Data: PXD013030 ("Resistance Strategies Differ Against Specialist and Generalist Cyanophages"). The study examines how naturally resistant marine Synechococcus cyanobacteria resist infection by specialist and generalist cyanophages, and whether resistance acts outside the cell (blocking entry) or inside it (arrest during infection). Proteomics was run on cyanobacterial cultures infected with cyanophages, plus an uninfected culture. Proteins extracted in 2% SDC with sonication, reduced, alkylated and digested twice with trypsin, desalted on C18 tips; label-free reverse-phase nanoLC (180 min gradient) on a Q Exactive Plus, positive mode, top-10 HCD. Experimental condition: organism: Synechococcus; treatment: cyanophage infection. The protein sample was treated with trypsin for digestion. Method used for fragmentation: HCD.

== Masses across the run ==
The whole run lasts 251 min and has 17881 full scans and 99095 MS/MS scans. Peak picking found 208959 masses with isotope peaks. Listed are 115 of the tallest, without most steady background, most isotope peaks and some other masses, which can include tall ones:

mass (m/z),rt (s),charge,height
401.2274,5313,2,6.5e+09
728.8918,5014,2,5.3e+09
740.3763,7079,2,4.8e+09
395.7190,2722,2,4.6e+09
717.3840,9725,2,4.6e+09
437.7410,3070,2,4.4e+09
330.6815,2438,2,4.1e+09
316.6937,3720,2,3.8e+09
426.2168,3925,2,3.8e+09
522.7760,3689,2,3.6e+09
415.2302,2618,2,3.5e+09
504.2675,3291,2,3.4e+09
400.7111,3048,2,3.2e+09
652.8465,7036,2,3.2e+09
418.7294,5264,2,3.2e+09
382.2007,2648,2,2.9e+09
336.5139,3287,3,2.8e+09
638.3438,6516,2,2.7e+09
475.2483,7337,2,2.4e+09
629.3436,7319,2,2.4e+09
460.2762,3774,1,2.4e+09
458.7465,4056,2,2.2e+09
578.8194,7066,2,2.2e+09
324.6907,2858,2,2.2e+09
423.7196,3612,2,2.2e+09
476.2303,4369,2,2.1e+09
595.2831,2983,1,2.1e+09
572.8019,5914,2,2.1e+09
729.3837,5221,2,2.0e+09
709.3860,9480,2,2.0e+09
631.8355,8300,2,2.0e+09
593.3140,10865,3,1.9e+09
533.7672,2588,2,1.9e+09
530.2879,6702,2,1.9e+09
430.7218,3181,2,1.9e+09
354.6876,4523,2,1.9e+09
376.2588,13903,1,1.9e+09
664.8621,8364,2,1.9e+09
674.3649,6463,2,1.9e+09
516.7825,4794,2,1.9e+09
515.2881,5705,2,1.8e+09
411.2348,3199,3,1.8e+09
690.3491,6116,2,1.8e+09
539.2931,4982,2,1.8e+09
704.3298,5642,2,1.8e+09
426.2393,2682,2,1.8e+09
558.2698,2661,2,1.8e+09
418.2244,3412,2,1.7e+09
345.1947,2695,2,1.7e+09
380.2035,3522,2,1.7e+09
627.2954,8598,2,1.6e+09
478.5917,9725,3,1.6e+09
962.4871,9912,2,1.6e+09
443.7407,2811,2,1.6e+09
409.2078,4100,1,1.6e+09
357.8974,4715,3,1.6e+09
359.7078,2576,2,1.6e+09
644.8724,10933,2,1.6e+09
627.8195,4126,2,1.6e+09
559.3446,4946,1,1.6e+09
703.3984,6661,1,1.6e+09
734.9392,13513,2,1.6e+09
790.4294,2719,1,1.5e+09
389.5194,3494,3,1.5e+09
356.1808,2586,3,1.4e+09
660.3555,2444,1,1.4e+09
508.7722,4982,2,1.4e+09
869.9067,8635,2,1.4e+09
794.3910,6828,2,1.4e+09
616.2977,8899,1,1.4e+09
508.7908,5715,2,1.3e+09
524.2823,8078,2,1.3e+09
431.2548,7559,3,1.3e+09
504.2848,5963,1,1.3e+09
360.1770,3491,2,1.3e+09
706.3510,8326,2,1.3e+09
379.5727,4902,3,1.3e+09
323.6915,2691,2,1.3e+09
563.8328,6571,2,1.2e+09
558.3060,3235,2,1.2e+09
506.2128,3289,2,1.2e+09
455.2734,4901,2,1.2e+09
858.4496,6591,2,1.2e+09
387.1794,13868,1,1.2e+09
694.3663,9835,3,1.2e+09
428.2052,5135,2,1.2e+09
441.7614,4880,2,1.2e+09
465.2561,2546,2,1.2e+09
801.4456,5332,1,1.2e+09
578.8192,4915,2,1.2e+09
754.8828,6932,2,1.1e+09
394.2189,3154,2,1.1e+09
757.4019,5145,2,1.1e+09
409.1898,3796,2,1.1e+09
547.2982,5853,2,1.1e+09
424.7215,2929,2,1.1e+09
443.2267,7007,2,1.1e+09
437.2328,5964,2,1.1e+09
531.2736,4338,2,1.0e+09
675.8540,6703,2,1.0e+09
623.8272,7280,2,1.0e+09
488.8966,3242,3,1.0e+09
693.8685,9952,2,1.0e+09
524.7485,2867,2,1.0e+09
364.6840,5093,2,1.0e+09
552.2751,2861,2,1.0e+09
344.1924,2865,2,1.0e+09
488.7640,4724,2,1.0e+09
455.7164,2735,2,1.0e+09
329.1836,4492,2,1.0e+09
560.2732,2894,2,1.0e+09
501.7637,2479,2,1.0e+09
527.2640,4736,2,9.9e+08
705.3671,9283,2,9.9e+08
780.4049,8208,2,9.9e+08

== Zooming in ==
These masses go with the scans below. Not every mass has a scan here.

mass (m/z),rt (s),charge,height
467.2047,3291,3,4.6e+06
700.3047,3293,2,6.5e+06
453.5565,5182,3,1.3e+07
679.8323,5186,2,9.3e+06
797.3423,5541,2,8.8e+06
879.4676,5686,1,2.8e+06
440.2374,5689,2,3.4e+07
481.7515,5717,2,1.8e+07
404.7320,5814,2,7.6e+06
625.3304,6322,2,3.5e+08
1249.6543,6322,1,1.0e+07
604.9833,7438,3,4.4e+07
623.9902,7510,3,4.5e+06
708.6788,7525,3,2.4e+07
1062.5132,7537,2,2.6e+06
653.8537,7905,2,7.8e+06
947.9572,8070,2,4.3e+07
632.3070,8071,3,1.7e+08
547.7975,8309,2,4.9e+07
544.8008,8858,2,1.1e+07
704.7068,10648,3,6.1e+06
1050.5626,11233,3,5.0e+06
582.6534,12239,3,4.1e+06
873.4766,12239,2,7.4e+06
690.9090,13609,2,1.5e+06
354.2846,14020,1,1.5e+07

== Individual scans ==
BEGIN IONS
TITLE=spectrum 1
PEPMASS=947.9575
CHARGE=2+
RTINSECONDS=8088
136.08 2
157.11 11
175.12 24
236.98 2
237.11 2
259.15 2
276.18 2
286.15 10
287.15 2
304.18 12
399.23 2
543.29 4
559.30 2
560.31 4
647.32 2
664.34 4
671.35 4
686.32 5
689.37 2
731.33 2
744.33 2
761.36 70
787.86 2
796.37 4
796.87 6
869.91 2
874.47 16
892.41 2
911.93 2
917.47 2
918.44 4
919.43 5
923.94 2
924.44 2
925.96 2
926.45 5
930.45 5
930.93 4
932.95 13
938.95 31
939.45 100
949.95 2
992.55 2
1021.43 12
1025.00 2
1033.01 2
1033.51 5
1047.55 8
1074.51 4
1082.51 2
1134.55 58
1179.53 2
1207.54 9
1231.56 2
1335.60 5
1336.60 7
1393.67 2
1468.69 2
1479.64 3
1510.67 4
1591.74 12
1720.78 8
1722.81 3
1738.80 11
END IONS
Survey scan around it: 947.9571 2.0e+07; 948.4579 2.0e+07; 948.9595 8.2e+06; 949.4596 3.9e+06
Shortlist:
1. RFPSASDMESVQGSIQR [99%]
Peaks accounted for: 157.11: y1-H2O | 175.12: y1 | 276.18: a2 | 286.15: y2-NH3 | 287.15: b2-NH3 | 304.18: b2 | 399.23: y3-NH3 | 543.29: y5-NH3 | 559.30: b5 | 560.31: y5 | 671.35: y6-NH3 | 731.33: b14-H2O(2+) | 744.33: b7-NH3 | 761.36: b7 | 787.86: b15-H2O(2+) | 796.37: y15(2+) | 796.87: b15(2+) | 869.91: y16(2+) | 874.47: y8 | 892.41: b8 | 938.95: prec-H2O(2+) | 939.45: prec-NH3(2+) | 1021.43: b9 | 1134.55: y10 | 1207.54: b11 | 1231.56: y11-H2O | 1335.60: b12 | 1336.60: y12 | 1479.64: b14 | 1591.74: y15 | 1720.78: b16 | 1738.80: y16

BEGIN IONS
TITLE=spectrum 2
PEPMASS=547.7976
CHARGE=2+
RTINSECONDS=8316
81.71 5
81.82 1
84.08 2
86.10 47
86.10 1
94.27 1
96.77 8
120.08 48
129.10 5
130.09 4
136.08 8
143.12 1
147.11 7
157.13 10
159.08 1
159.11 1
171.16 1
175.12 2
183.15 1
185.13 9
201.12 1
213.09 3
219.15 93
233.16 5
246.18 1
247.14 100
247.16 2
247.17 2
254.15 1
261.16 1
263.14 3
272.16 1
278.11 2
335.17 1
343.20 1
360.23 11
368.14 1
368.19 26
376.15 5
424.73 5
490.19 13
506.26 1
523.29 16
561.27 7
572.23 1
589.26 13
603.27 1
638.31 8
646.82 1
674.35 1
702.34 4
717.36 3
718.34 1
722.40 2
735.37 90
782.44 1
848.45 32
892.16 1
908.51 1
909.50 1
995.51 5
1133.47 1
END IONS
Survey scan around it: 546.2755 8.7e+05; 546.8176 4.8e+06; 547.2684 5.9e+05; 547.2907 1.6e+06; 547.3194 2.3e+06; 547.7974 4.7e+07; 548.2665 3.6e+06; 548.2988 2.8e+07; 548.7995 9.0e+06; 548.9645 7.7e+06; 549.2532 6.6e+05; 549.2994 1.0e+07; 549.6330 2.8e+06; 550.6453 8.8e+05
Shortlist:
1. VFLPDYNVK [99%]
Peaks accounted for: 84.08: imm K-NH3 | 86.10: imm L/I | 120.08: imm F | 129.10: y1-H2O | 130.09: y1-NH3 | 136.08: imm Y | 147.11: y1 | 213.09: int(PD) | 219.15: a2 | 233.16: int(FL-CO) | 246.18: y2 | 247.14: b2 | 261.16: int(FL) | 278.11: int(YN) | 343.20: y3-NH3 | 360.23: b3 | 368.19: y6(2+) | 376.15: int(PDY) | 424.73: y7(2+) | 490.19: int(PDYN) | 506.26: y4-NH3 | 523.29: y4 | 589.26: int(PDYNV) | 638.31: y5 | 717.36: b6-H2O | 718.34: y6-NH3 | 735.37: b6 | 848.45: y7 | 995.51: y8

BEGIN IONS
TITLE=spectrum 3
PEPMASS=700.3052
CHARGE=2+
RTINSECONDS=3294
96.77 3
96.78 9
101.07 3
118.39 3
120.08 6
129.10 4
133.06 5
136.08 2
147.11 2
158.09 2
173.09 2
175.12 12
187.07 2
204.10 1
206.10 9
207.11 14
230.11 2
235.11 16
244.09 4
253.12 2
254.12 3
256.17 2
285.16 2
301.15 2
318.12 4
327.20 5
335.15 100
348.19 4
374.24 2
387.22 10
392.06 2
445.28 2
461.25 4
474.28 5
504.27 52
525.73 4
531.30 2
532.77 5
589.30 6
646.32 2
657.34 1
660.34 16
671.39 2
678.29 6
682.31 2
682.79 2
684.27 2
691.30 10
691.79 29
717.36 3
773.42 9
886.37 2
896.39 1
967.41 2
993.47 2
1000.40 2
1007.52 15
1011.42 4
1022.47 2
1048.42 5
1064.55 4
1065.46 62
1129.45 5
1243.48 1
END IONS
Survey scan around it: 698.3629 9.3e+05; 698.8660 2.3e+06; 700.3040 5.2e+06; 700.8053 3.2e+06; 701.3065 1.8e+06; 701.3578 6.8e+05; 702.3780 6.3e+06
Shortlist:
1. NRENTTFSDC[Carbamidomethyl]R [99%]
Peaks accounted for: 120.08: imm F | 158.09: y1-NH3 | 175.12: y1 | 207.11: int(FS-CO) | 235.11: int(FS) | 244.09: int(EN) | 254.12: b2-NH3 | 318.12: y2-NH3 | 335.15: y2 | 684.27: y5 | 691.30: prec-H2O(2+) | 691.79: prec-NH3(2+) | 886.37: y7 | 1000.40: y8 | 1048.42: b9-NH3 | 1065.46: b9 | 1129.45: y9

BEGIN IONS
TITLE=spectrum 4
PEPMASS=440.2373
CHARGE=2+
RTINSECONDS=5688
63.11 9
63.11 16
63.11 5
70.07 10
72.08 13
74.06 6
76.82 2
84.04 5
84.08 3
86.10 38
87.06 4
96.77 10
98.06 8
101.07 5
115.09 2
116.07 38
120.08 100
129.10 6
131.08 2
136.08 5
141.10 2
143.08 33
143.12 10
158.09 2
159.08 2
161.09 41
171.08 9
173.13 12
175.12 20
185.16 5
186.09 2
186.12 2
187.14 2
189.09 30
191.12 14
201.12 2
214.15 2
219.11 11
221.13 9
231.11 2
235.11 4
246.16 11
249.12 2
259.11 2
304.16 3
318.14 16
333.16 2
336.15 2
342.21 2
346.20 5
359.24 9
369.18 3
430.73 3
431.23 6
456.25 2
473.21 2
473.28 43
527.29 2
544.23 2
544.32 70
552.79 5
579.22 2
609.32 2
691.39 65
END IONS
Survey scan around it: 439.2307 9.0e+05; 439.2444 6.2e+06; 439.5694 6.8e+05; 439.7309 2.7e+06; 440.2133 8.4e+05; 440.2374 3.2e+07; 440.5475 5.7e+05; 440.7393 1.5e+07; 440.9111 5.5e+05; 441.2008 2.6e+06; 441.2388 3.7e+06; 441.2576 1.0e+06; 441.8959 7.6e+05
Shortlist:
1. STFANLAR [99%]
Peaks accounted for: 74.06: imm T | 86.10: imm L/I | 87.06: imm N | 120.08: imm F | 158.09: y1-NH3 | 161.09: a2 | 171.08: b2-H2O | 175.12: y1 | 186.09: int(AN) | 189.09: b2 | 191.12: int(FA-CO) | 219.11: int(FA) | 221.13: int(TF-CO) | 231.11: int(TF-H2O) | 246.16: y2 | 249.12: int(TF) | 318.14: b3-H2O | 333.16: int(FAN) | 336.15: b3 | 342.21: y3-NH3 | 346.20: y6(2+) | 359.24: y3 | 431.23: prec-H2O(2+) | 456.25: y4-NH3 | 473.28: y4 | 527.29: y5-NH3 | 544.32: y5 | 691.39: y6

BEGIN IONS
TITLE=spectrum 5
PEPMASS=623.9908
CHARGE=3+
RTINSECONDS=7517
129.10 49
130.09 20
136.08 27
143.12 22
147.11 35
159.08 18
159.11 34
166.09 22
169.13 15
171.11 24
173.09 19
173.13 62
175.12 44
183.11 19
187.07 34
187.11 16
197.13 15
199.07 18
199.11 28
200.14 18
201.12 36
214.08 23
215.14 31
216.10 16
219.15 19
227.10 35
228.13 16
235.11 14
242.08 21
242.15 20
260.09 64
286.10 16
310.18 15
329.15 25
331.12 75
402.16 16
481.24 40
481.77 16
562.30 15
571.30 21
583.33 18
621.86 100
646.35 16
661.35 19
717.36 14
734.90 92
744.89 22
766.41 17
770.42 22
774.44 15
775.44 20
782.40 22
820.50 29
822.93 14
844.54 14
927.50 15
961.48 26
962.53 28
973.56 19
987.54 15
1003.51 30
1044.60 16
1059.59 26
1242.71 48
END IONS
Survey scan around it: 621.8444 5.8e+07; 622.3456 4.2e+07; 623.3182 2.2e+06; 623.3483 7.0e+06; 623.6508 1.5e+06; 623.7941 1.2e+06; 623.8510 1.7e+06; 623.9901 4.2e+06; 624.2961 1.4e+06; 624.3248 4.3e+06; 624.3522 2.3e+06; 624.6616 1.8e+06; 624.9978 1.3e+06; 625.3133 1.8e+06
Shortlist:
1. [Carbamidomethyl]-SDAAPEPTAESLEVIRK [70%]
2. other [30%]
Peaks accounted for: 129.10: y1-H2O | 130.09: y1-NH3 | 147.11: y1 | 200.14: y3-NH3(2+) | 242.08: b2-H2O | 260.09: b2 | 331.12: b3 | 402.16: b4 | 621.86: y11(2+) | 734.90: y13(2+) | 770.42: y14(2+) | 973.56: y8 | 1044.60: y9 | 1242.71: y11

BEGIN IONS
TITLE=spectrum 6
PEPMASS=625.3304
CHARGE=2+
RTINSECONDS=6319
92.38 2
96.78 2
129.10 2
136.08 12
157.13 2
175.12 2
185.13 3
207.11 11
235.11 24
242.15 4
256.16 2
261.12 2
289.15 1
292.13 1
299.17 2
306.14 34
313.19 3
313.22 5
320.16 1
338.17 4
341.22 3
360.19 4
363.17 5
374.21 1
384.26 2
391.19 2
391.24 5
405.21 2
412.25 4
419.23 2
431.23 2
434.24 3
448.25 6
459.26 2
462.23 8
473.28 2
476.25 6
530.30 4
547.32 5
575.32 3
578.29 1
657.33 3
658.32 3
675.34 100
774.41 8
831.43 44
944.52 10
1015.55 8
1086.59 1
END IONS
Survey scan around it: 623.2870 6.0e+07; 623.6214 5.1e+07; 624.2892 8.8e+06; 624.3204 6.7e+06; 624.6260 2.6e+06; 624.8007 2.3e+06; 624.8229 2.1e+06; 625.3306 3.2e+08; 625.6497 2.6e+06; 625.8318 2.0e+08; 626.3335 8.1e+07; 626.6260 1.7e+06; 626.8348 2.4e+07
Shortlist:
1. YAALGVPTGSASR [99%]
Peaks accounted for: 136.08: imm Y | 157.13: int(AL-CO) | 175.12: y1 | 185.13: int(AL) | 207.11: a2 | 235.11: b2 | 242.15: int(ALG) | 256.16: int(AAL) | 306.14: b3 | 313.19: int(AALG) | 338.17: y7(2+) | 341.22: int(ALGV) | 419.23: b4 | 448.25: a5 | 476.25: b5 | 547.32: a6 | 575.32: b6 | 578.29: y6 | 657.33: y7-H2O | 658.32: y7-NH3 | 675.34: y7 | 774.41: y8 | 831.43: y9 | 944.52: y10 | 1015.55: y11 | 1086.59: y12

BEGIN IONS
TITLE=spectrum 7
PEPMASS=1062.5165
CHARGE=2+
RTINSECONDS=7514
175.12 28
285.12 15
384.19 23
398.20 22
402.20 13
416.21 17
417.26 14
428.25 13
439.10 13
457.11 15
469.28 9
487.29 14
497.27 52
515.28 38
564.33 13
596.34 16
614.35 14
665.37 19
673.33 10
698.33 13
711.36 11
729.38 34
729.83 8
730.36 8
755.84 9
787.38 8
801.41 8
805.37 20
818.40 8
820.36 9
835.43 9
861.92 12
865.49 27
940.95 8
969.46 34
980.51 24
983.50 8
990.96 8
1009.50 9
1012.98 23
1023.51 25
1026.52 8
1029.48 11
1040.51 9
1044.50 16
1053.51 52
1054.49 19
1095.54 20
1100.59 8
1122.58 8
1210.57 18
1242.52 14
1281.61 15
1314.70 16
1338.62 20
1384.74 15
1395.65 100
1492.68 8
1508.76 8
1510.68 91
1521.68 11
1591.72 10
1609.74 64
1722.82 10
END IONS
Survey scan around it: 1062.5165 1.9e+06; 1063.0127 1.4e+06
Shortlist:
1. VSGGTIVDGGADDDSLTFNKR [99%]
Peaks accounted for: 175.12: y1 | 384.19: b5-H2O | 402.20: b5 | 417.26: y3 | 487.29: a6 | 497.27: b6-H2O | 515.28: b6 | 564.33: y4 | 596.34: b7-H2O | 614.35: b7 | 665.37: y5 | 698.33: y13(2+) | 711.36: b8-H2O | 729.38: b8 | 755.84: y14(2+) | 805.37: y15(2+) | 861.92: y16(2+) | 865.49: y7 | 940.95: y18(2+) | 969.46: y19(2+) | 980.51: y8 | 1012.98: y20(2+) | 1029.48: b12 | 1053.51: prec-H2O(2+) | 1095.54: y9 | 1210.57: y10 | 1281.61: y11 | 1338.62: y12 | 1395.65: y13 | 1510.68: y14 | 1591.72: y15-H2O | 1609.74: y15 | 1722.82: y16

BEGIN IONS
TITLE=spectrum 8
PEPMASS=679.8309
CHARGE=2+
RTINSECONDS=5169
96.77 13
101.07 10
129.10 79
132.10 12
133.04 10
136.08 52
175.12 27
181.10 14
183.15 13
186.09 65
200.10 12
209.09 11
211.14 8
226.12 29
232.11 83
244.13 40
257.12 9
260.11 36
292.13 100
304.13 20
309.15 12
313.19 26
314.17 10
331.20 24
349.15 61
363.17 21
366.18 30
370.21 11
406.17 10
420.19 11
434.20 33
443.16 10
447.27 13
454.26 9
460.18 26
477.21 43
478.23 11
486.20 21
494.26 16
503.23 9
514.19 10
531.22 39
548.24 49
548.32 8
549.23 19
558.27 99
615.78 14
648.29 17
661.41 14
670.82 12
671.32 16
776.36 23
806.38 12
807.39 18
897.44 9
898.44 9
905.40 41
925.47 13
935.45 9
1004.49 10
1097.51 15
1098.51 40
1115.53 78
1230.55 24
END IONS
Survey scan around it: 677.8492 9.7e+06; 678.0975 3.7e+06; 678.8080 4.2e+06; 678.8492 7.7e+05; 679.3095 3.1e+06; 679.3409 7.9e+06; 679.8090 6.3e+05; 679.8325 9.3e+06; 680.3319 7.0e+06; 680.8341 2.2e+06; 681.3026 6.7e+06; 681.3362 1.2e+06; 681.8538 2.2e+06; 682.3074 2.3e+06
Shortlist:
1. KDPLEQVDSGDR [99%]
Peaks accounted for: 101.07: imm Q | 175.12: y1 | 226.12: b2-H2O | 244.13: b2 | 313.19: a3 | 434.20: y4 | 454.26: b4 | 531.22: y5-H2O | 549.23: y5 | 558.27: y10(2+) | 615.78: y11(2+) | 648.29: y6 | 670.82: prec-H2O(2+) | 671.32: prec-NH3(2+) | 776.36: y7 | 905.40: y8 | 925.47: b8 | 1097.51: y10-H2O | 1098.51: y10-NH3 | 1115.53: y10 | 1230.55: y11

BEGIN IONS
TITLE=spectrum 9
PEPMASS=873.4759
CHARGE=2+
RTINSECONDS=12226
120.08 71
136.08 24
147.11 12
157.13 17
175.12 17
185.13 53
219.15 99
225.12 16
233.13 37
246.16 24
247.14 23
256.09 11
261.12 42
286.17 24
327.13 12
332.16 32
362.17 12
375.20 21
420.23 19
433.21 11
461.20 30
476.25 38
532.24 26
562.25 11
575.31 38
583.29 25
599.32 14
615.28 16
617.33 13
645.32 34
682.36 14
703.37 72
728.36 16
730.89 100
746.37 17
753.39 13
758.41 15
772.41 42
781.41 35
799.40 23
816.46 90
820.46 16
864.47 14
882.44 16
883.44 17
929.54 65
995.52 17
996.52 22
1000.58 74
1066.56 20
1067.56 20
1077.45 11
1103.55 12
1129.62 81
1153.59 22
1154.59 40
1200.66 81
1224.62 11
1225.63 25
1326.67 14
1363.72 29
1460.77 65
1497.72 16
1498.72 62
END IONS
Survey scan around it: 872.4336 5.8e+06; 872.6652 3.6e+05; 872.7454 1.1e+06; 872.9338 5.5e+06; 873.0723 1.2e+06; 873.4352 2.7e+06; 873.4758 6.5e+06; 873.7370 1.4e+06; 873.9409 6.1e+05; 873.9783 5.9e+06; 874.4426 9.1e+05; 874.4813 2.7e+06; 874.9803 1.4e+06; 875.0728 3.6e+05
Shortlist:
1. LATPYAEALLQVTEAR [99%]
Peaks accounted for: 136.08: imm Y | 157.13: a2 | 175.12: y1 | 185.13: b2 | 233.13: int(PY-CO) | 246.16: y2 | 261.12: int(PY) | 286.17: b3 | 332.16: int(PYA) | 362.17: int(TPY) | 375.20: y3 | 433.21: int(ATPY) | 461.20: int(PYAE) | 476.25: y4 | 532.24: int(PYAEA) | 575.31: y5 | 599.32: b6-H2O | 617.33: b6 | 645.32: int(PYAEAL) | 703.37: y6 | 728.36: b7-H2O | 730.89: y13(2+) | 746.37: b7 | 772.41: y14-H2O(2+) | 781.41: y14(2+) | 799.40: b8-H2O | 816.46: y7 | 864.47: prec-H2O(2+) | 929.54: y8 | 1000.58: y9 | 1129.62: y10 | 1200.66: y11 | 1363.72: y12 | 1460.77: y13

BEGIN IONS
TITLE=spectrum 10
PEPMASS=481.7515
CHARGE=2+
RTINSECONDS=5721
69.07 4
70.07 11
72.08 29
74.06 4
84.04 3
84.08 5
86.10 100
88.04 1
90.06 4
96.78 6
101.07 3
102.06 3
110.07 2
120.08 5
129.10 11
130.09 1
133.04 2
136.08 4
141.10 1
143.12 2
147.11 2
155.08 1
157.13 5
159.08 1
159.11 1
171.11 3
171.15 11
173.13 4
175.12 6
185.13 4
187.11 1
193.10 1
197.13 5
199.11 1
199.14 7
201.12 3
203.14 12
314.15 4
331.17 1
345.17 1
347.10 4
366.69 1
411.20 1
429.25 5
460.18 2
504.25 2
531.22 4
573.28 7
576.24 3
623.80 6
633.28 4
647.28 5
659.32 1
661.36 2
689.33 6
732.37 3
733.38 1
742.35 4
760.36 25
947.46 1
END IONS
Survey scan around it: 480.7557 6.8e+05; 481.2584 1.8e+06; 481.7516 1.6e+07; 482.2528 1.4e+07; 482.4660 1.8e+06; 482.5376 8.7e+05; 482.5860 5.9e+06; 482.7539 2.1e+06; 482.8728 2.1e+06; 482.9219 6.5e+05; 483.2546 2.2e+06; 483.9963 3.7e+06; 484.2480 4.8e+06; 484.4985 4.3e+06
Shortlist:
1. TKC[Carbamidomethyl]DALAIA [95%]
Peaks accounted for: 74.06: a1 | 84.08: imm K-NH3 | 86.10: imm L/I | 88.04: imm D | 90.06: y1 | 133.04: imm C(cam) | 185.13: y2-H2O | 203.14: y2 | 345.17: b6(2+) | 347.10: int(C[Carbamidomethyl]DA) | 460.18: int(C[Carbamidomethyl]DAL) | 576.24: b5 | 689.33: b6 | 732.37: a7 | 742.35: b7-H2O | 760.36: b7

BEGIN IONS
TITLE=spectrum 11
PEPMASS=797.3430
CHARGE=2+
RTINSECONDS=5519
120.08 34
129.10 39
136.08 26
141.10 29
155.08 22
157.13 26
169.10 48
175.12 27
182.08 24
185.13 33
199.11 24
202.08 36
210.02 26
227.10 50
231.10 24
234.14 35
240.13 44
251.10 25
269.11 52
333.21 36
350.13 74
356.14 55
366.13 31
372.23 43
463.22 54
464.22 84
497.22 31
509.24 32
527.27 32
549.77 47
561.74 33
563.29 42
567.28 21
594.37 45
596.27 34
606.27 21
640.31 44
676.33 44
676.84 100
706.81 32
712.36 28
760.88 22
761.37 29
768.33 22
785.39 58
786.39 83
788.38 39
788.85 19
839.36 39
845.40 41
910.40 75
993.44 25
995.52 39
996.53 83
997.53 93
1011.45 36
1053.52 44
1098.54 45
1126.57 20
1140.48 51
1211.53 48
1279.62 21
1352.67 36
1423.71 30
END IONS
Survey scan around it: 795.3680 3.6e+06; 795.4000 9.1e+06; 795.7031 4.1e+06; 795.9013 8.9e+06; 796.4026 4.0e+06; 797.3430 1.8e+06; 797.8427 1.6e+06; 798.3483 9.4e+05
Shortlist:
1. SNHGLSGDAATEANSY [99%]
Peaks accounted for: 136.08: imm Y | 182.08: y1 | 202.08: b2 | 251.10: y2-H2O | 269.11: y2 | 366.13: y3-NH3 | 497.22: b11-H2O(2+) | 509.24: b5 | 561.74: b12-H2O(2+) | 596.27: b6 | 606.27: b13(2+) | 706.81: b15(2+) | 768.33: b8 | 839.36: b9 | 910.40: b10 | 993.44: b11-H2O | 1011.45: b11 | 1140.48: b12 | 1211.53: b13

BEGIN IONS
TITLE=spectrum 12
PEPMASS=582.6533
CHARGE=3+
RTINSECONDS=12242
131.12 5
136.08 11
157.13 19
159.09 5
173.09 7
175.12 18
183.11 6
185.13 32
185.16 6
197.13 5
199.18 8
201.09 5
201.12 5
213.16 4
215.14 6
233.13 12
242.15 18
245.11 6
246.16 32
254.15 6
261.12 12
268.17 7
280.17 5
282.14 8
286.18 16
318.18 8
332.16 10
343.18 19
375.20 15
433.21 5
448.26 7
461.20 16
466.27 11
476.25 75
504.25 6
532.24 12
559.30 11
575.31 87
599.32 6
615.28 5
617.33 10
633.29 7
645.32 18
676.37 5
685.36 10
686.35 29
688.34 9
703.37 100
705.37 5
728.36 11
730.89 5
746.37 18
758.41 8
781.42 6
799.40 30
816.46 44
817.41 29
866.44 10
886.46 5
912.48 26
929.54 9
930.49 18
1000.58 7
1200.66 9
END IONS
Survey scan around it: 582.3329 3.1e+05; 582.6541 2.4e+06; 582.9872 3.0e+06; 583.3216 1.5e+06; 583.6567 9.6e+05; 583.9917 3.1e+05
Same neutral mass as scan 9, at another charge and at about the same time. The peaks in common include that scan's y5, y6, y7, y8, y9, y11, y13(2+) and y14(2+).
Shortlist:
1. LATPYAEALLQVTEAR [99%]
Peaks accounted for: 136.08: imm Y | 157.13: a2 | 173.09: int(AT) | 175.12: y1 | 183.11: int(VT-H2O) | 185.13: b2 | 201.09: int(AE) | 201.12: int(VT) | 233.13: int(PY-CO) | 242.15: int(LQ) | 246.16: y2 | 261.12: int(PY) | 268.17: b3-H2O | 286.18: b3 | 332.16: int(PYA) | 343.18: y6-H2O(2+) | 375.20: y3 | 433.21: int(ATPY) | 461.20: int(PYAE) | 476.25: y4 | 532.24: int(PYAEA) | 575.31: y5 | 599.32: b6-H2O | 617.33: b6 | 645.32: int(PYAEAL) | 685.36: y6-H2O | 686.35: y6-NH3 | 703.37: y6 | 728.36: b7-H2O | 730.89: y13(2+) | 746.37: b7 | 781.42: y14(2+) | 799.40: b8-H2O | 816.46: y7 | 817.41: b8 | 912.48: b9-H2O | 929.54: y8 | 930.49: b9 | 1000.58: y9 | 1200.66: y11

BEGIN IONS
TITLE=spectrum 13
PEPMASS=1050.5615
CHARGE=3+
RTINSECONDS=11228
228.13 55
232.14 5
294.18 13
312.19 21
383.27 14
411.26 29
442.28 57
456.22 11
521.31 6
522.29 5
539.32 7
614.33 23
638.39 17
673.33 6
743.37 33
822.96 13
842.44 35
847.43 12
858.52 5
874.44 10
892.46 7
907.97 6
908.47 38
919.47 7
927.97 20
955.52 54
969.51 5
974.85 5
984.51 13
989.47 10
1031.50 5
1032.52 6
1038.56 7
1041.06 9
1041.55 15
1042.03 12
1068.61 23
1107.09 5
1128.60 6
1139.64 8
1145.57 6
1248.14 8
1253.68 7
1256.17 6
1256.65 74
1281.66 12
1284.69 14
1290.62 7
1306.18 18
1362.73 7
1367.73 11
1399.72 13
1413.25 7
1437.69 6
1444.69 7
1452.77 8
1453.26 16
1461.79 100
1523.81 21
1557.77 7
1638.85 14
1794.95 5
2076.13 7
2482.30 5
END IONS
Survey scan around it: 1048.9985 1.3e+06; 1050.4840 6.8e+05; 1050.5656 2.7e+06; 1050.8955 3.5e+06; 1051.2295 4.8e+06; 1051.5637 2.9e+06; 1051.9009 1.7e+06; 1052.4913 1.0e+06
Shortlist:
1. VQPTLVPSDHPLAGVN[Deamidated]GVNNAILVEGDPIGR [98%]
Peaks accounted for: 228.13: b2 | 232.14: y2 | 294.18: int(PTL-H2O) | 312.19: int(PTL) | 411.26: int(PTLV) | 442.28: y4 | 521.31: b5-H2O | 522.29: b5-NH3 | 539.32: b5 | 614.33: y6 | 638.39: b6 | 743.37: y7 | 842.44: y8 | 955.52: y9 | 974.85: y29(3+) | 1032.52: b21-H2O(2+) | 1038.56: y21(2+) | 1041.55: b21(2+) | 1068.61: y10 | 1107.09: y22(2+) | 1139.64: y11 | 1248.14: y25-NH3(2+) | 1253.68: y12 | 1256.65: y25(2+) | 1284.69: b12 | 1306.18: y26(2+) | 1362.73: y27(2+) | 1367.73: y13 | 1413.25: y28(2+) | 1452.77: y29-H2O(2+) | 1453.26: y29-NH3(2+) | 1461.79: y29(2+) | 1523.81: y15 | 1638.85: y16 | 1794.95: y18 | 2076.13: y21

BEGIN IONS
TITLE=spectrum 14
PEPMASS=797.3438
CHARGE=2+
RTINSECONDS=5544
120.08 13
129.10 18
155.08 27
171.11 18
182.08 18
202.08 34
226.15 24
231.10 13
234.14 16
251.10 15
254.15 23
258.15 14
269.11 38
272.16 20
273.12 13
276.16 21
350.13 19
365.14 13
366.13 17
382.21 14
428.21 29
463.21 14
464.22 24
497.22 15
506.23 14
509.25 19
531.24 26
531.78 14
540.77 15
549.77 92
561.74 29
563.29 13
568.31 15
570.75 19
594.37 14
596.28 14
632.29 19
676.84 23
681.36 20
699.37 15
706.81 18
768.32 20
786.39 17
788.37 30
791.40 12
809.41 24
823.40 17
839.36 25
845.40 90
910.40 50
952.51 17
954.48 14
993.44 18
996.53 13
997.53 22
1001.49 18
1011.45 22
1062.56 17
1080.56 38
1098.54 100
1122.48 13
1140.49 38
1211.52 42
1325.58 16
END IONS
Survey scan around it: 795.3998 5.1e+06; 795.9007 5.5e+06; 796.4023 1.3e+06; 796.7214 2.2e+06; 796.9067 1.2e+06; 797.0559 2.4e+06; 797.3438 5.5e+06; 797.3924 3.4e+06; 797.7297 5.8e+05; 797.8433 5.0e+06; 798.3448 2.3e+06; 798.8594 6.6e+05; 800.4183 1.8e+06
Same precursor as scan 11 and at about the same time. The peaks in common include that scan's b9, b10, b11, b12, b13, b15(2+), y1 and y2.
Shortlist:
1. SNHGLSGDAATEANSY [99%]
Peaks accounted for: 182.08: y1 | 202.08: b2 | 251.10: y2-H2O | 258.15: int(GLS) | 269.11: y2 | 273.12: int(ANS) | 365.14: y3-H2O | 366.13: y3-NH3 | 497.22: b11-H2O(2+) | 506.23: b11(2+) | 509.25: b5 | 561.74: b12-H2O(2+) | 570.75: b12(2+) | 596.28: b6 | 706.81: b15(2+) | 768.32: b8 | 839.36: b9 | 910.40: b10 | 993.44: b11-H2O | 1011.45: b11 | 1122.48: b12-H2O | 1140.49: b12 | 1211.52: b13 | 1325.58: b14

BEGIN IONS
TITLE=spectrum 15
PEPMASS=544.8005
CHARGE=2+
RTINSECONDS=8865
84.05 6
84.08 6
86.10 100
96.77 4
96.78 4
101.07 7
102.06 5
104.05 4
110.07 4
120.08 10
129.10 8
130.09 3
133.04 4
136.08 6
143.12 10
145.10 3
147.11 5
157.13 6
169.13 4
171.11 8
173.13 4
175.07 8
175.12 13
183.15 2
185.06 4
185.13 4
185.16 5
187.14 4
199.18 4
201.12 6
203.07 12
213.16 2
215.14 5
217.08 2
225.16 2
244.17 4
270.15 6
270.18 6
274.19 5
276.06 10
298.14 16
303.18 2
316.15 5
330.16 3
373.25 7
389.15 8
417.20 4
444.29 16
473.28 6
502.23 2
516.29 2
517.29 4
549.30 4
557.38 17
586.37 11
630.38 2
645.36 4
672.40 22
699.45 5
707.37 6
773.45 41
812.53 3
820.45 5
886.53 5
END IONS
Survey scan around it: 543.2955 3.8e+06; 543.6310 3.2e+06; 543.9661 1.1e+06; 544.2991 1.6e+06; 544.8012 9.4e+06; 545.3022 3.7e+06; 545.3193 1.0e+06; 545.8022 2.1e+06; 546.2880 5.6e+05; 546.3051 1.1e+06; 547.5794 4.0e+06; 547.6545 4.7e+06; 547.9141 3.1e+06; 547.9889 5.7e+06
Shortlist:
1. DSLTDLAVVR [99%]
Peaks accounted for: 86.10: imm L/I | 143.12: int(AV-CO) | 157.13: int(LA-CO) | 171.11: int(AV) | 173.13: int(SL-CO) | 175.07: a2 | 175.12: y1 | 185.06: b2-H2O | 185.13: int(LA) | 187.14: int(LT-CO) | 201.12: int(SL) | 203.07: b2 | 215.14: int(LT) | 217.08: int(TD) | 270.18: int(AVV) | 274.19: y2 | 298.14: b3-H2O | 316.15: b3 | 330.16: int(LTD) | 373.25: y3 | 417.20: b4 | 444.29: y4 | 557.38: y5 | 672.40: y6 | 773.45: y7 | 886.53: y8

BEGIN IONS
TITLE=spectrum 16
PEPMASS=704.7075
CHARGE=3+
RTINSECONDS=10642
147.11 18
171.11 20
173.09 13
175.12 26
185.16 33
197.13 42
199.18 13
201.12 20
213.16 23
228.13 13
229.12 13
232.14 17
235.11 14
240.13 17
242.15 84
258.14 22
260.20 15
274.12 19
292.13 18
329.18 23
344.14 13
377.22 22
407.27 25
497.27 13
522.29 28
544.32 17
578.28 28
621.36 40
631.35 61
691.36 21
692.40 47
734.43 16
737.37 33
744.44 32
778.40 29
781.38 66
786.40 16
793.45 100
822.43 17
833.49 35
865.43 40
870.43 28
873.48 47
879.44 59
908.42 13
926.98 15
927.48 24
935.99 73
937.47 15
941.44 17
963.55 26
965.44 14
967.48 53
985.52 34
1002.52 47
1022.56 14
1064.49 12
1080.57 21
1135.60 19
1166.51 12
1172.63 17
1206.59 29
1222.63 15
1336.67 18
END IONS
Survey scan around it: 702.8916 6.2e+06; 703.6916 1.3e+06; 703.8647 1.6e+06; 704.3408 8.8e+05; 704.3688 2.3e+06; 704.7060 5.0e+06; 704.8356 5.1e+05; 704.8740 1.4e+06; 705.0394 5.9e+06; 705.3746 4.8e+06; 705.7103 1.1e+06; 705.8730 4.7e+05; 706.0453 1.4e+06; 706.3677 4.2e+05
Shortlist:
1. AAVINGLHNSGDGLTAVDFLK [99%]
Peaks accounted for: 147.11: y1 | 171.11: int(AV) | 173.09: int(TA) | 185.16: int(VI-CO) | 213.16: int(VI) | 228.13: int(IN) | 242.15: b3 | 260.20: y2 | 407.27: y3 | 522.29: y4 | 621.36: y5 | 692.40: y6 | 737.37: y14(2+) | 793.45: y7 | 822.43: y16(2+) | 879.44: y17(2+) | 927.48: y18-NH3(2+) | 935.99: y18(2+) | 963.55: y9 | 985.52: y19(2+) | 1135.60: y11 | 1206.59: b13 | 1222.63: y12 | 1336.67: y13

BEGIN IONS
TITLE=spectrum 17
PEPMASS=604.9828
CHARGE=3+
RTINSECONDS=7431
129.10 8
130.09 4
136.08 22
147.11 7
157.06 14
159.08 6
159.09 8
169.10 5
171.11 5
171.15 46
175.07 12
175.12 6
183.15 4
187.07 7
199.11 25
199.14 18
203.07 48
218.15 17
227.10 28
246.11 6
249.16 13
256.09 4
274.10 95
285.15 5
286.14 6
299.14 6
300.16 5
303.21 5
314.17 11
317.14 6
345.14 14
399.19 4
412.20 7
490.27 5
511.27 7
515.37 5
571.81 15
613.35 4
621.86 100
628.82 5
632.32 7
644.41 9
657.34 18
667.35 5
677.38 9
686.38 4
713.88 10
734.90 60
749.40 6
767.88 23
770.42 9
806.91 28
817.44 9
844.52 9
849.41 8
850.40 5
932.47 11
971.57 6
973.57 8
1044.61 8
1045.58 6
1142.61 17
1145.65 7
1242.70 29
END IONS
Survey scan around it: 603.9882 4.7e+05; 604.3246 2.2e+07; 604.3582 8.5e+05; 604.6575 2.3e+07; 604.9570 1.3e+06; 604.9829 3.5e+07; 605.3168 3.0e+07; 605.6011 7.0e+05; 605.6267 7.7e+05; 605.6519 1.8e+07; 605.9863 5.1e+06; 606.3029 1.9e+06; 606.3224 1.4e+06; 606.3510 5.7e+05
Shortlist:
1. SDAAPEPTAESLEVIRK [99%]
Peaks accounted for: 129.10: y1-H2O | 130.09: y1-NH3 | 147.11: y1 | 159.08: int(DA-CO) | 169.10: int(AP) | 171.11: int(PT-CO) | 175.07: a2 | 187.07: int(DA) | 199.11: int(PT) | 203.07: b2 | 227.10: int(PE) | 246.11: a3 | 256.09: b3-H2O | 274.10: b3 | 303.21: y2 | 317.14: a4 | 345.14: b4 | 399.19: int(EPTA) | 515.37: y4 | 621.86: y11(2+) | 644.41: y5 | 677.38: y12-H2O(2+) | 686.38: y12(2+) | 734.90: y13(2+) | 770.42: y14(2+) | 844.52: y7 | 973.57: y8 | 1044.61: y9 | 1145.65: y10 | 1242.70: y11

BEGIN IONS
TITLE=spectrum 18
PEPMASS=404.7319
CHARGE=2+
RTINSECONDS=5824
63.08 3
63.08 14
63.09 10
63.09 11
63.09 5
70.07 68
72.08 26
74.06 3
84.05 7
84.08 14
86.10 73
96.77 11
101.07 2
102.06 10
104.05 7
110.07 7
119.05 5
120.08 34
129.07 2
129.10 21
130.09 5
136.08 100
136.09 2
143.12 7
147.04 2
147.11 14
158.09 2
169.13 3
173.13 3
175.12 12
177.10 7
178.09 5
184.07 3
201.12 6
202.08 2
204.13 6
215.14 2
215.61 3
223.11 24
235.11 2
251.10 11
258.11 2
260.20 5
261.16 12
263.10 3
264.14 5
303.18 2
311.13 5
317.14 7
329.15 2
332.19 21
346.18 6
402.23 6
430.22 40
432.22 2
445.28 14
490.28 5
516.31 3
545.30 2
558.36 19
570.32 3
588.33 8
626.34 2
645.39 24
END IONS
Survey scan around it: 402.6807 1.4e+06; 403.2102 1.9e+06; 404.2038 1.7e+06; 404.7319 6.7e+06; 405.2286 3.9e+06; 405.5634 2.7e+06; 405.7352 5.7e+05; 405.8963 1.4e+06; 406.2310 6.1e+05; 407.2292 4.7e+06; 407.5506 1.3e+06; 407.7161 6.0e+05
Shortlist:
1. YSLLAGGK [99%]
Peaks accounted for: 84.08: imm K-NH3 | 86.10: imm L/I | 101.07: int(AG-CO) | 129.07: int(AG) | 129.10: y1-H2O | 130.09: y1-NH3 | 136.08: imm Y | 147.11: y1 | 173.13: int(SL-CO) | 201.12: int(SL) | 204.13: y2 | 223.11: a2 | 251.10: b2 | 261.16: y3 | 332.19: y4 | 346.18: b3-H2O | 445.28: y5 | 558.36: y6 | 645.39: y7

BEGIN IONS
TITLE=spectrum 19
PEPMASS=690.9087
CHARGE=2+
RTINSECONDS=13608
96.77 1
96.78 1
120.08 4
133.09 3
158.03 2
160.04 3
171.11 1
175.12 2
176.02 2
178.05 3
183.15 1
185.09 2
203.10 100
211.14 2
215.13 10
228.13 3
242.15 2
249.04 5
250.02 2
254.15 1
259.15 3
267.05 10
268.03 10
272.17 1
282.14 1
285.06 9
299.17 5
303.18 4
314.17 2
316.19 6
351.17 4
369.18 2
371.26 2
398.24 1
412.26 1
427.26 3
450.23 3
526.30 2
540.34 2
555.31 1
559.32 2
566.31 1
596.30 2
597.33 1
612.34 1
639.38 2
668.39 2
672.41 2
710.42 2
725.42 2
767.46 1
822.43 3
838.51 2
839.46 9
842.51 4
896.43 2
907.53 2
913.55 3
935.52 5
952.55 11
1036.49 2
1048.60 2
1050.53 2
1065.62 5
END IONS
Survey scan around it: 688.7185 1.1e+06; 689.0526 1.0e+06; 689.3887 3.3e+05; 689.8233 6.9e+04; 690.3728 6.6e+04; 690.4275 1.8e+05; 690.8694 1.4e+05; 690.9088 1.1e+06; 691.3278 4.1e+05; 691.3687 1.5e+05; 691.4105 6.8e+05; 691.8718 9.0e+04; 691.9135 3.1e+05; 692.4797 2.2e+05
Shortlist:
1. LNAVQLAELLLPS [99%]
Peaks accounted for: 171.11: int(AV) | 183.15: int(LP-CO) | 185.09: y2-H2O | 203.10: y2 | 211.14: int(LP) | 228.13: b2 | 242.15: int(QL) | 282.14: b3-NH3 | 299.17: b3 | 314.17: int(LAE) | 316.19: y3 | 398.24: b4 | 412.26: int(AVQL) | 427.26: int(LAEL) | 526.30: b5 | 639.38: b6 | 710.42: b7 | 822.43: b8-NH3 | 839.46: b8 | 935.52: b9-NH3 | 952.55: b9 | 1048.60: b10-NH3 | 1065.62: b10

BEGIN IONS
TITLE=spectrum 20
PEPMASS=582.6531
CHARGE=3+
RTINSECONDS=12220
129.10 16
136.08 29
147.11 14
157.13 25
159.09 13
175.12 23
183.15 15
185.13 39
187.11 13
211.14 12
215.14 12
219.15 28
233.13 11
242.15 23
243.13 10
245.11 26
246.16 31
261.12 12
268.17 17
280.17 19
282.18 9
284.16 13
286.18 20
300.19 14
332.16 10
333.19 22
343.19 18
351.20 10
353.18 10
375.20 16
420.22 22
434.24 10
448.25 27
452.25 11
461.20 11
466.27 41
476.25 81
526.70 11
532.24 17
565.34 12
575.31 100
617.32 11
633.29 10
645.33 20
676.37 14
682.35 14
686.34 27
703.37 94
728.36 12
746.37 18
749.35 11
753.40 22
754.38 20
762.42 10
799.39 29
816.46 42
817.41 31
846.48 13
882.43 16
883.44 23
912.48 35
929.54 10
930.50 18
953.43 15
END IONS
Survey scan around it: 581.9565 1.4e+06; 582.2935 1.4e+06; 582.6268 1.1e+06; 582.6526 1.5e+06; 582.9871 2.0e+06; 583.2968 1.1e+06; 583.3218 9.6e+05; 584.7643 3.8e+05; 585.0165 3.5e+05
The same neutral mass as scan 9, at another charge and at about the same time. Shared peaks include scan 9's y1, y2, y3, y4, y5, y6, y7 and y8.
Shortlist:
1. LATPYAEALLQVTEAR [99%]
Peaks accounted for: 136.08: imm Y | 157.13: a2 | 175.12: y1 | 185.13: b2 | 233.13: int(PY-CO) | 242.15: int(LQ) | 246.16: y2 | 261.12: int(PY) | 268.17: b3-H2O | 286.18: b3 | 332.16: int(PYA) | 343.19: y6-H2O(2+) | 375.20: y3 | 461.20: int(PYAE) | 476.25: y4 | 532.24: int(PYAEA) | 575.31: y5 | 617.32: b6 | 645.33: int(PYAEAL) | 686.34: y6-NH3 | 703.37: y6 | 728.36: b7-H2O | 746.37: b7 | 799.39: b8-H2O | 816.46: y7 | 817.41: b8 | 912.48: b9-H2O | 929.54: y8 | 930.50: b9

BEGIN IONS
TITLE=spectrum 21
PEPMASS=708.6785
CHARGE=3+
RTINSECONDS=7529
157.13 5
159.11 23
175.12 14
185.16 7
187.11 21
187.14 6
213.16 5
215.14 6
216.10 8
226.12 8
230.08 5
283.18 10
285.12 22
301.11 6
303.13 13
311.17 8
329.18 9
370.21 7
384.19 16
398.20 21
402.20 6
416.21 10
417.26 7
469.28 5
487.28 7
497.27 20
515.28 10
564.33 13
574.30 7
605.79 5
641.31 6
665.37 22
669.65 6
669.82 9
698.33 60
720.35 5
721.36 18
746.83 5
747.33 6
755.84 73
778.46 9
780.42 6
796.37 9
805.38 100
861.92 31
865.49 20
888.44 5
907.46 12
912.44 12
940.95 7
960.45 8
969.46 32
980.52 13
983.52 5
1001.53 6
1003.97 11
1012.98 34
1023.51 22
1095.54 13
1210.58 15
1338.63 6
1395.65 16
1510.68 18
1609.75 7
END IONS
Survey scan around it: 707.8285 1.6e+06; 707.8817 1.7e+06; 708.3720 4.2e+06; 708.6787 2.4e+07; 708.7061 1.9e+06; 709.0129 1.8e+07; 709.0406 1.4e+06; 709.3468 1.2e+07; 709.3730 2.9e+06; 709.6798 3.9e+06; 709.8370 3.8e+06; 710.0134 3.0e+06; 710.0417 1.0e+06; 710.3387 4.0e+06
Same neutral mass as scan 7, in a different charge state and at about the same time. Recurring here: scan 7's y14, y14(2+), y15, y15(2+), y16(2+), y18(2+), y19(2+) and y20(2+).
Shortlist:
1. VSGGTIVDGGADDDSLTFNKR [99%]
Peaks accounted for: 159.11: a2 | 175.12: y1 | 185.16: int(IV-CO) | 187.11: b2 | 187.14: int(TI-CO) | 213.16: int(IV) | 215.14: int(TI) | 216.10: int(GGT) | 226.12: b3-H2O | 230.08: int(DGG) | 301.11: int(DGGA) | 303.13: int(SGGT) | 329.18: int(GGTI) | 384.19: b5-H2O | 402.20: b5 | 417.26: y3 | 497.27: b6-H2O | 515.28: b6 | 564.33: y4 | 605.79: y10(2+) | 641.31: y11(2+) | 665.37: y5 | 669.82: y12(2+) | 698.33: y13(2+) | 746.83: y14-H2O(2+) | 747.33: y14-NH3(2+) | 755.84: y14(2+) | 778.46: y6 | 796.37: y15-H2O(2+) | 805.38: y15(2+) | 861.92: y16(2+) | 865.49: y7 | 912.44: y17(2+) | 940.95: y18(2+) | 960.45: y19-H2O(2+) | 969.46: y19(2+) | 980.52: y8 | 1003.97: y20-H2O(2+) | 1012.98: y20(2+) | 1095.54: y9 | 1210.58: y10 | 1338.63: y12 | 1395.65: y13 | 1510.68: y14 | 1609.75: y15

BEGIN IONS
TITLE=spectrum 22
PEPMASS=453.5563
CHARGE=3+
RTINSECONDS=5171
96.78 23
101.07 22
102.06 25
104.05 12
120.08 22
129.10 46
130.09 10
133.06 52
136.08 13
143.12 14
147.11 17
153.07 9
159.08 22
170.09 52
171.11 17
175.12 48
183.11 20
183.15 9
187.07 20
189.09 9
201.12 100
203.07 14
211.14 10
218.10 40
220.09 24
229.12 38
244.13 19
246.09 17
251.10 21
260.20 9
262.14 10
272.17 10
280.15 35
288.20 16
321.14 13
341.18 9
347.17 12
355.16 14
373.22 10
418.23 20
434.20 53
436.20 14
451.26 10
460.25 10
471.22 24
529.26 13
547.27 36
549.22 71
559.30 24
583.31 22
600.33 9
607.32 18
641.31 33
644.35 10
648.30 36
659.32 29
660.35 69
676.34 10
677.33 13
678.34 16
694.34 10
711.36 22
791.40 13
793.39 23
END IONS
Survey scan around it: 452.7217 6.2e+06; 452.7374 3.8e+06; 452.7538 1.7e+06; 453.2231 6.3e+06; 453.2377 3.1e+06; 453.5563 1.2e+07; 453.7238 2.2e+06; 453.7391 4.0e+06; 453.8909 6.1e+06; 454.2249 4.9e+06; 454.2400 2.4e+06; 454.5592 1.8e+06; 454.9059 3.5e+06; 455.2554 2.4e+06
The same neutral mass as scan 8, at another charge and at about the same time. Shared peaks include scan 8's b2, y1, y4, y5 and y6.
Shortlist:
1. KDPLEQVDSGDR [99%]
Peaks accounted for: 101.07: imm Q | 102.06: imm E | 175.12: y1 | 244.13: b2 | 341.18: b3 | 347.17: y3 | 434.20: y4 | 549.22: y5 | 583.31: b5 | 648.30: y6 | 694.34: b6-NH3 | 711.36: b6

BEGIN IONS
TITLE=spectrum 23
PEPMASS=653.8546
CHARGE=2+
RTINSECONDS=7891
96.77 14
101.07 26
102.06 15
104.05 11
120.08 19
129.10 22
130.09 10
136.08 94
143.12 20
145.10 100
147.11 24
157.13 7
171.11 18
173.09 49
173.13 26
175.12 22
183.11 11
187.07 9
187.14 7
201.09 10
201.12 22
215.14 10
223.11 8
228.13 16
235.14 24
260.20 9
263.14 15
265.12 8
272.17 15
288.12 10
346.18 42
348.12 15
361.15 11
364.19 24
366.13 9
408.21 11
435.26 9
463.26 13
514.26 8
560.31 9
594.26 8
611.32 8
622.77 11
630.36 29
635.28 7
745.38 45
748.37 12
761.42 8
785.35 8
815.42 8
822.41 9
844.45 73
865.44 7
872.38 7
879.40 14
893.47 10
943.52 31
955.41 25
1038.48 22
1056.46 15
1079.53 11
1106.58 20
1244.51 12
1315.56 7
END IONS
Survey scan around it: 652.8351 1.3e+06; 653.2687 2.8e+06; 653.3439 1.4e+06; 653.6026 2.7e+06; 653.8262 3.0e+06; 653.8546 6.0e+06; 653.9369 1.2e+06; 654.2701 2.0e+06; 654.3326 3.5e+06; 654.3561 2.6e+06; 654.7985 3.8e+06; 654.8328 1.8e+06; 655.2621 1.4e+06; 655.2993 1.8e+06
Shortlist:
1. VTYVVDGEGVIR [99%]
Peaks accounted for: 102.06: imm E | 136.08: imm Y | 173.13: a2 | 175.12: y1 | 183.11: b2-H2O | 201.12: b2 | 346.18: b3-H2O | 364.19: b3 | 435.26: a4 | 463.26: b4 | 630.36: y6 | 745.38: y7 | 844.45: y8 | 943.52: y9 | 1106.58: y10

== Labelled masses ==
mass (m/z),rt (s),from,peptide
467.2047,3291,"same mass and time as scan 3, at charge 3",NRENTTFSDC[Carbamidomethyl]R
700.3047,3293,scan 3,NRENTTFSDC[Carbamidomethyl]R
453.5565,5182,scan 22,KDPLEQVDSGDR
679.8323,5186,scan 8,KDPLEQVDSGDR
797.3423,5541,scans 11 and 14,SNHGLSGDAATEANSY
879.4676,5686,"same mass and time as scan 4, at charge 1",STFANLAR
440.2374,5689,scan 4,STFANLAR
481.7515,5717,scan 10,TKC[Carbamidomethyl]DALAIA
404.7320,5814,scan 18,YSLLAGGK
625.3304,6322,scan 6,YAALGVPTGSASR
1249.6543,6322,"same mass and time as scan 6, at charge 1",YAALGVPTGSASR
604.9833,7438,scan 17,SDAAPEPTAESLEVIRK
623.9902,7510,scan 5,[Carbamidomethyl]-SDAAPEPTAESLEVIRK (uncertain)
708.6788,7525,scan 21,VSGGTIVDGGADDDSLTFNKR
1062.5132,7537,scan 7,VSGGTIVDGGADDDSLTFNKR
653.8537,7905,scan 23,VTYVVDGEGVIR
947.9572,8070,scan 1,RFPSASDMESVQGSIQR
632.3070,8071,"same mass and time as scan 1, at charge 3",RFPSASDMESVQGSIQR
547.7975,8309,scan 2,VFLPDYNVK
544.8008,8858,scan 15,DSLTDLAVVR
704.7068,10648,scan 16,AAVINGLHNSGDGLTAVDFLK
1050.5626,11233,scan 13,VQPTLVPSDHPLAGVN[Deamidated]GVNNAILVEGDPIGR
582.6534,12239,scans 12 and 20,LATPYAEALLQVTEAR
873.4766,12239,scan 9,LATPYAEALLQVTEAR
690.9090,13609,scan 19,LNAVQLAELLLPS
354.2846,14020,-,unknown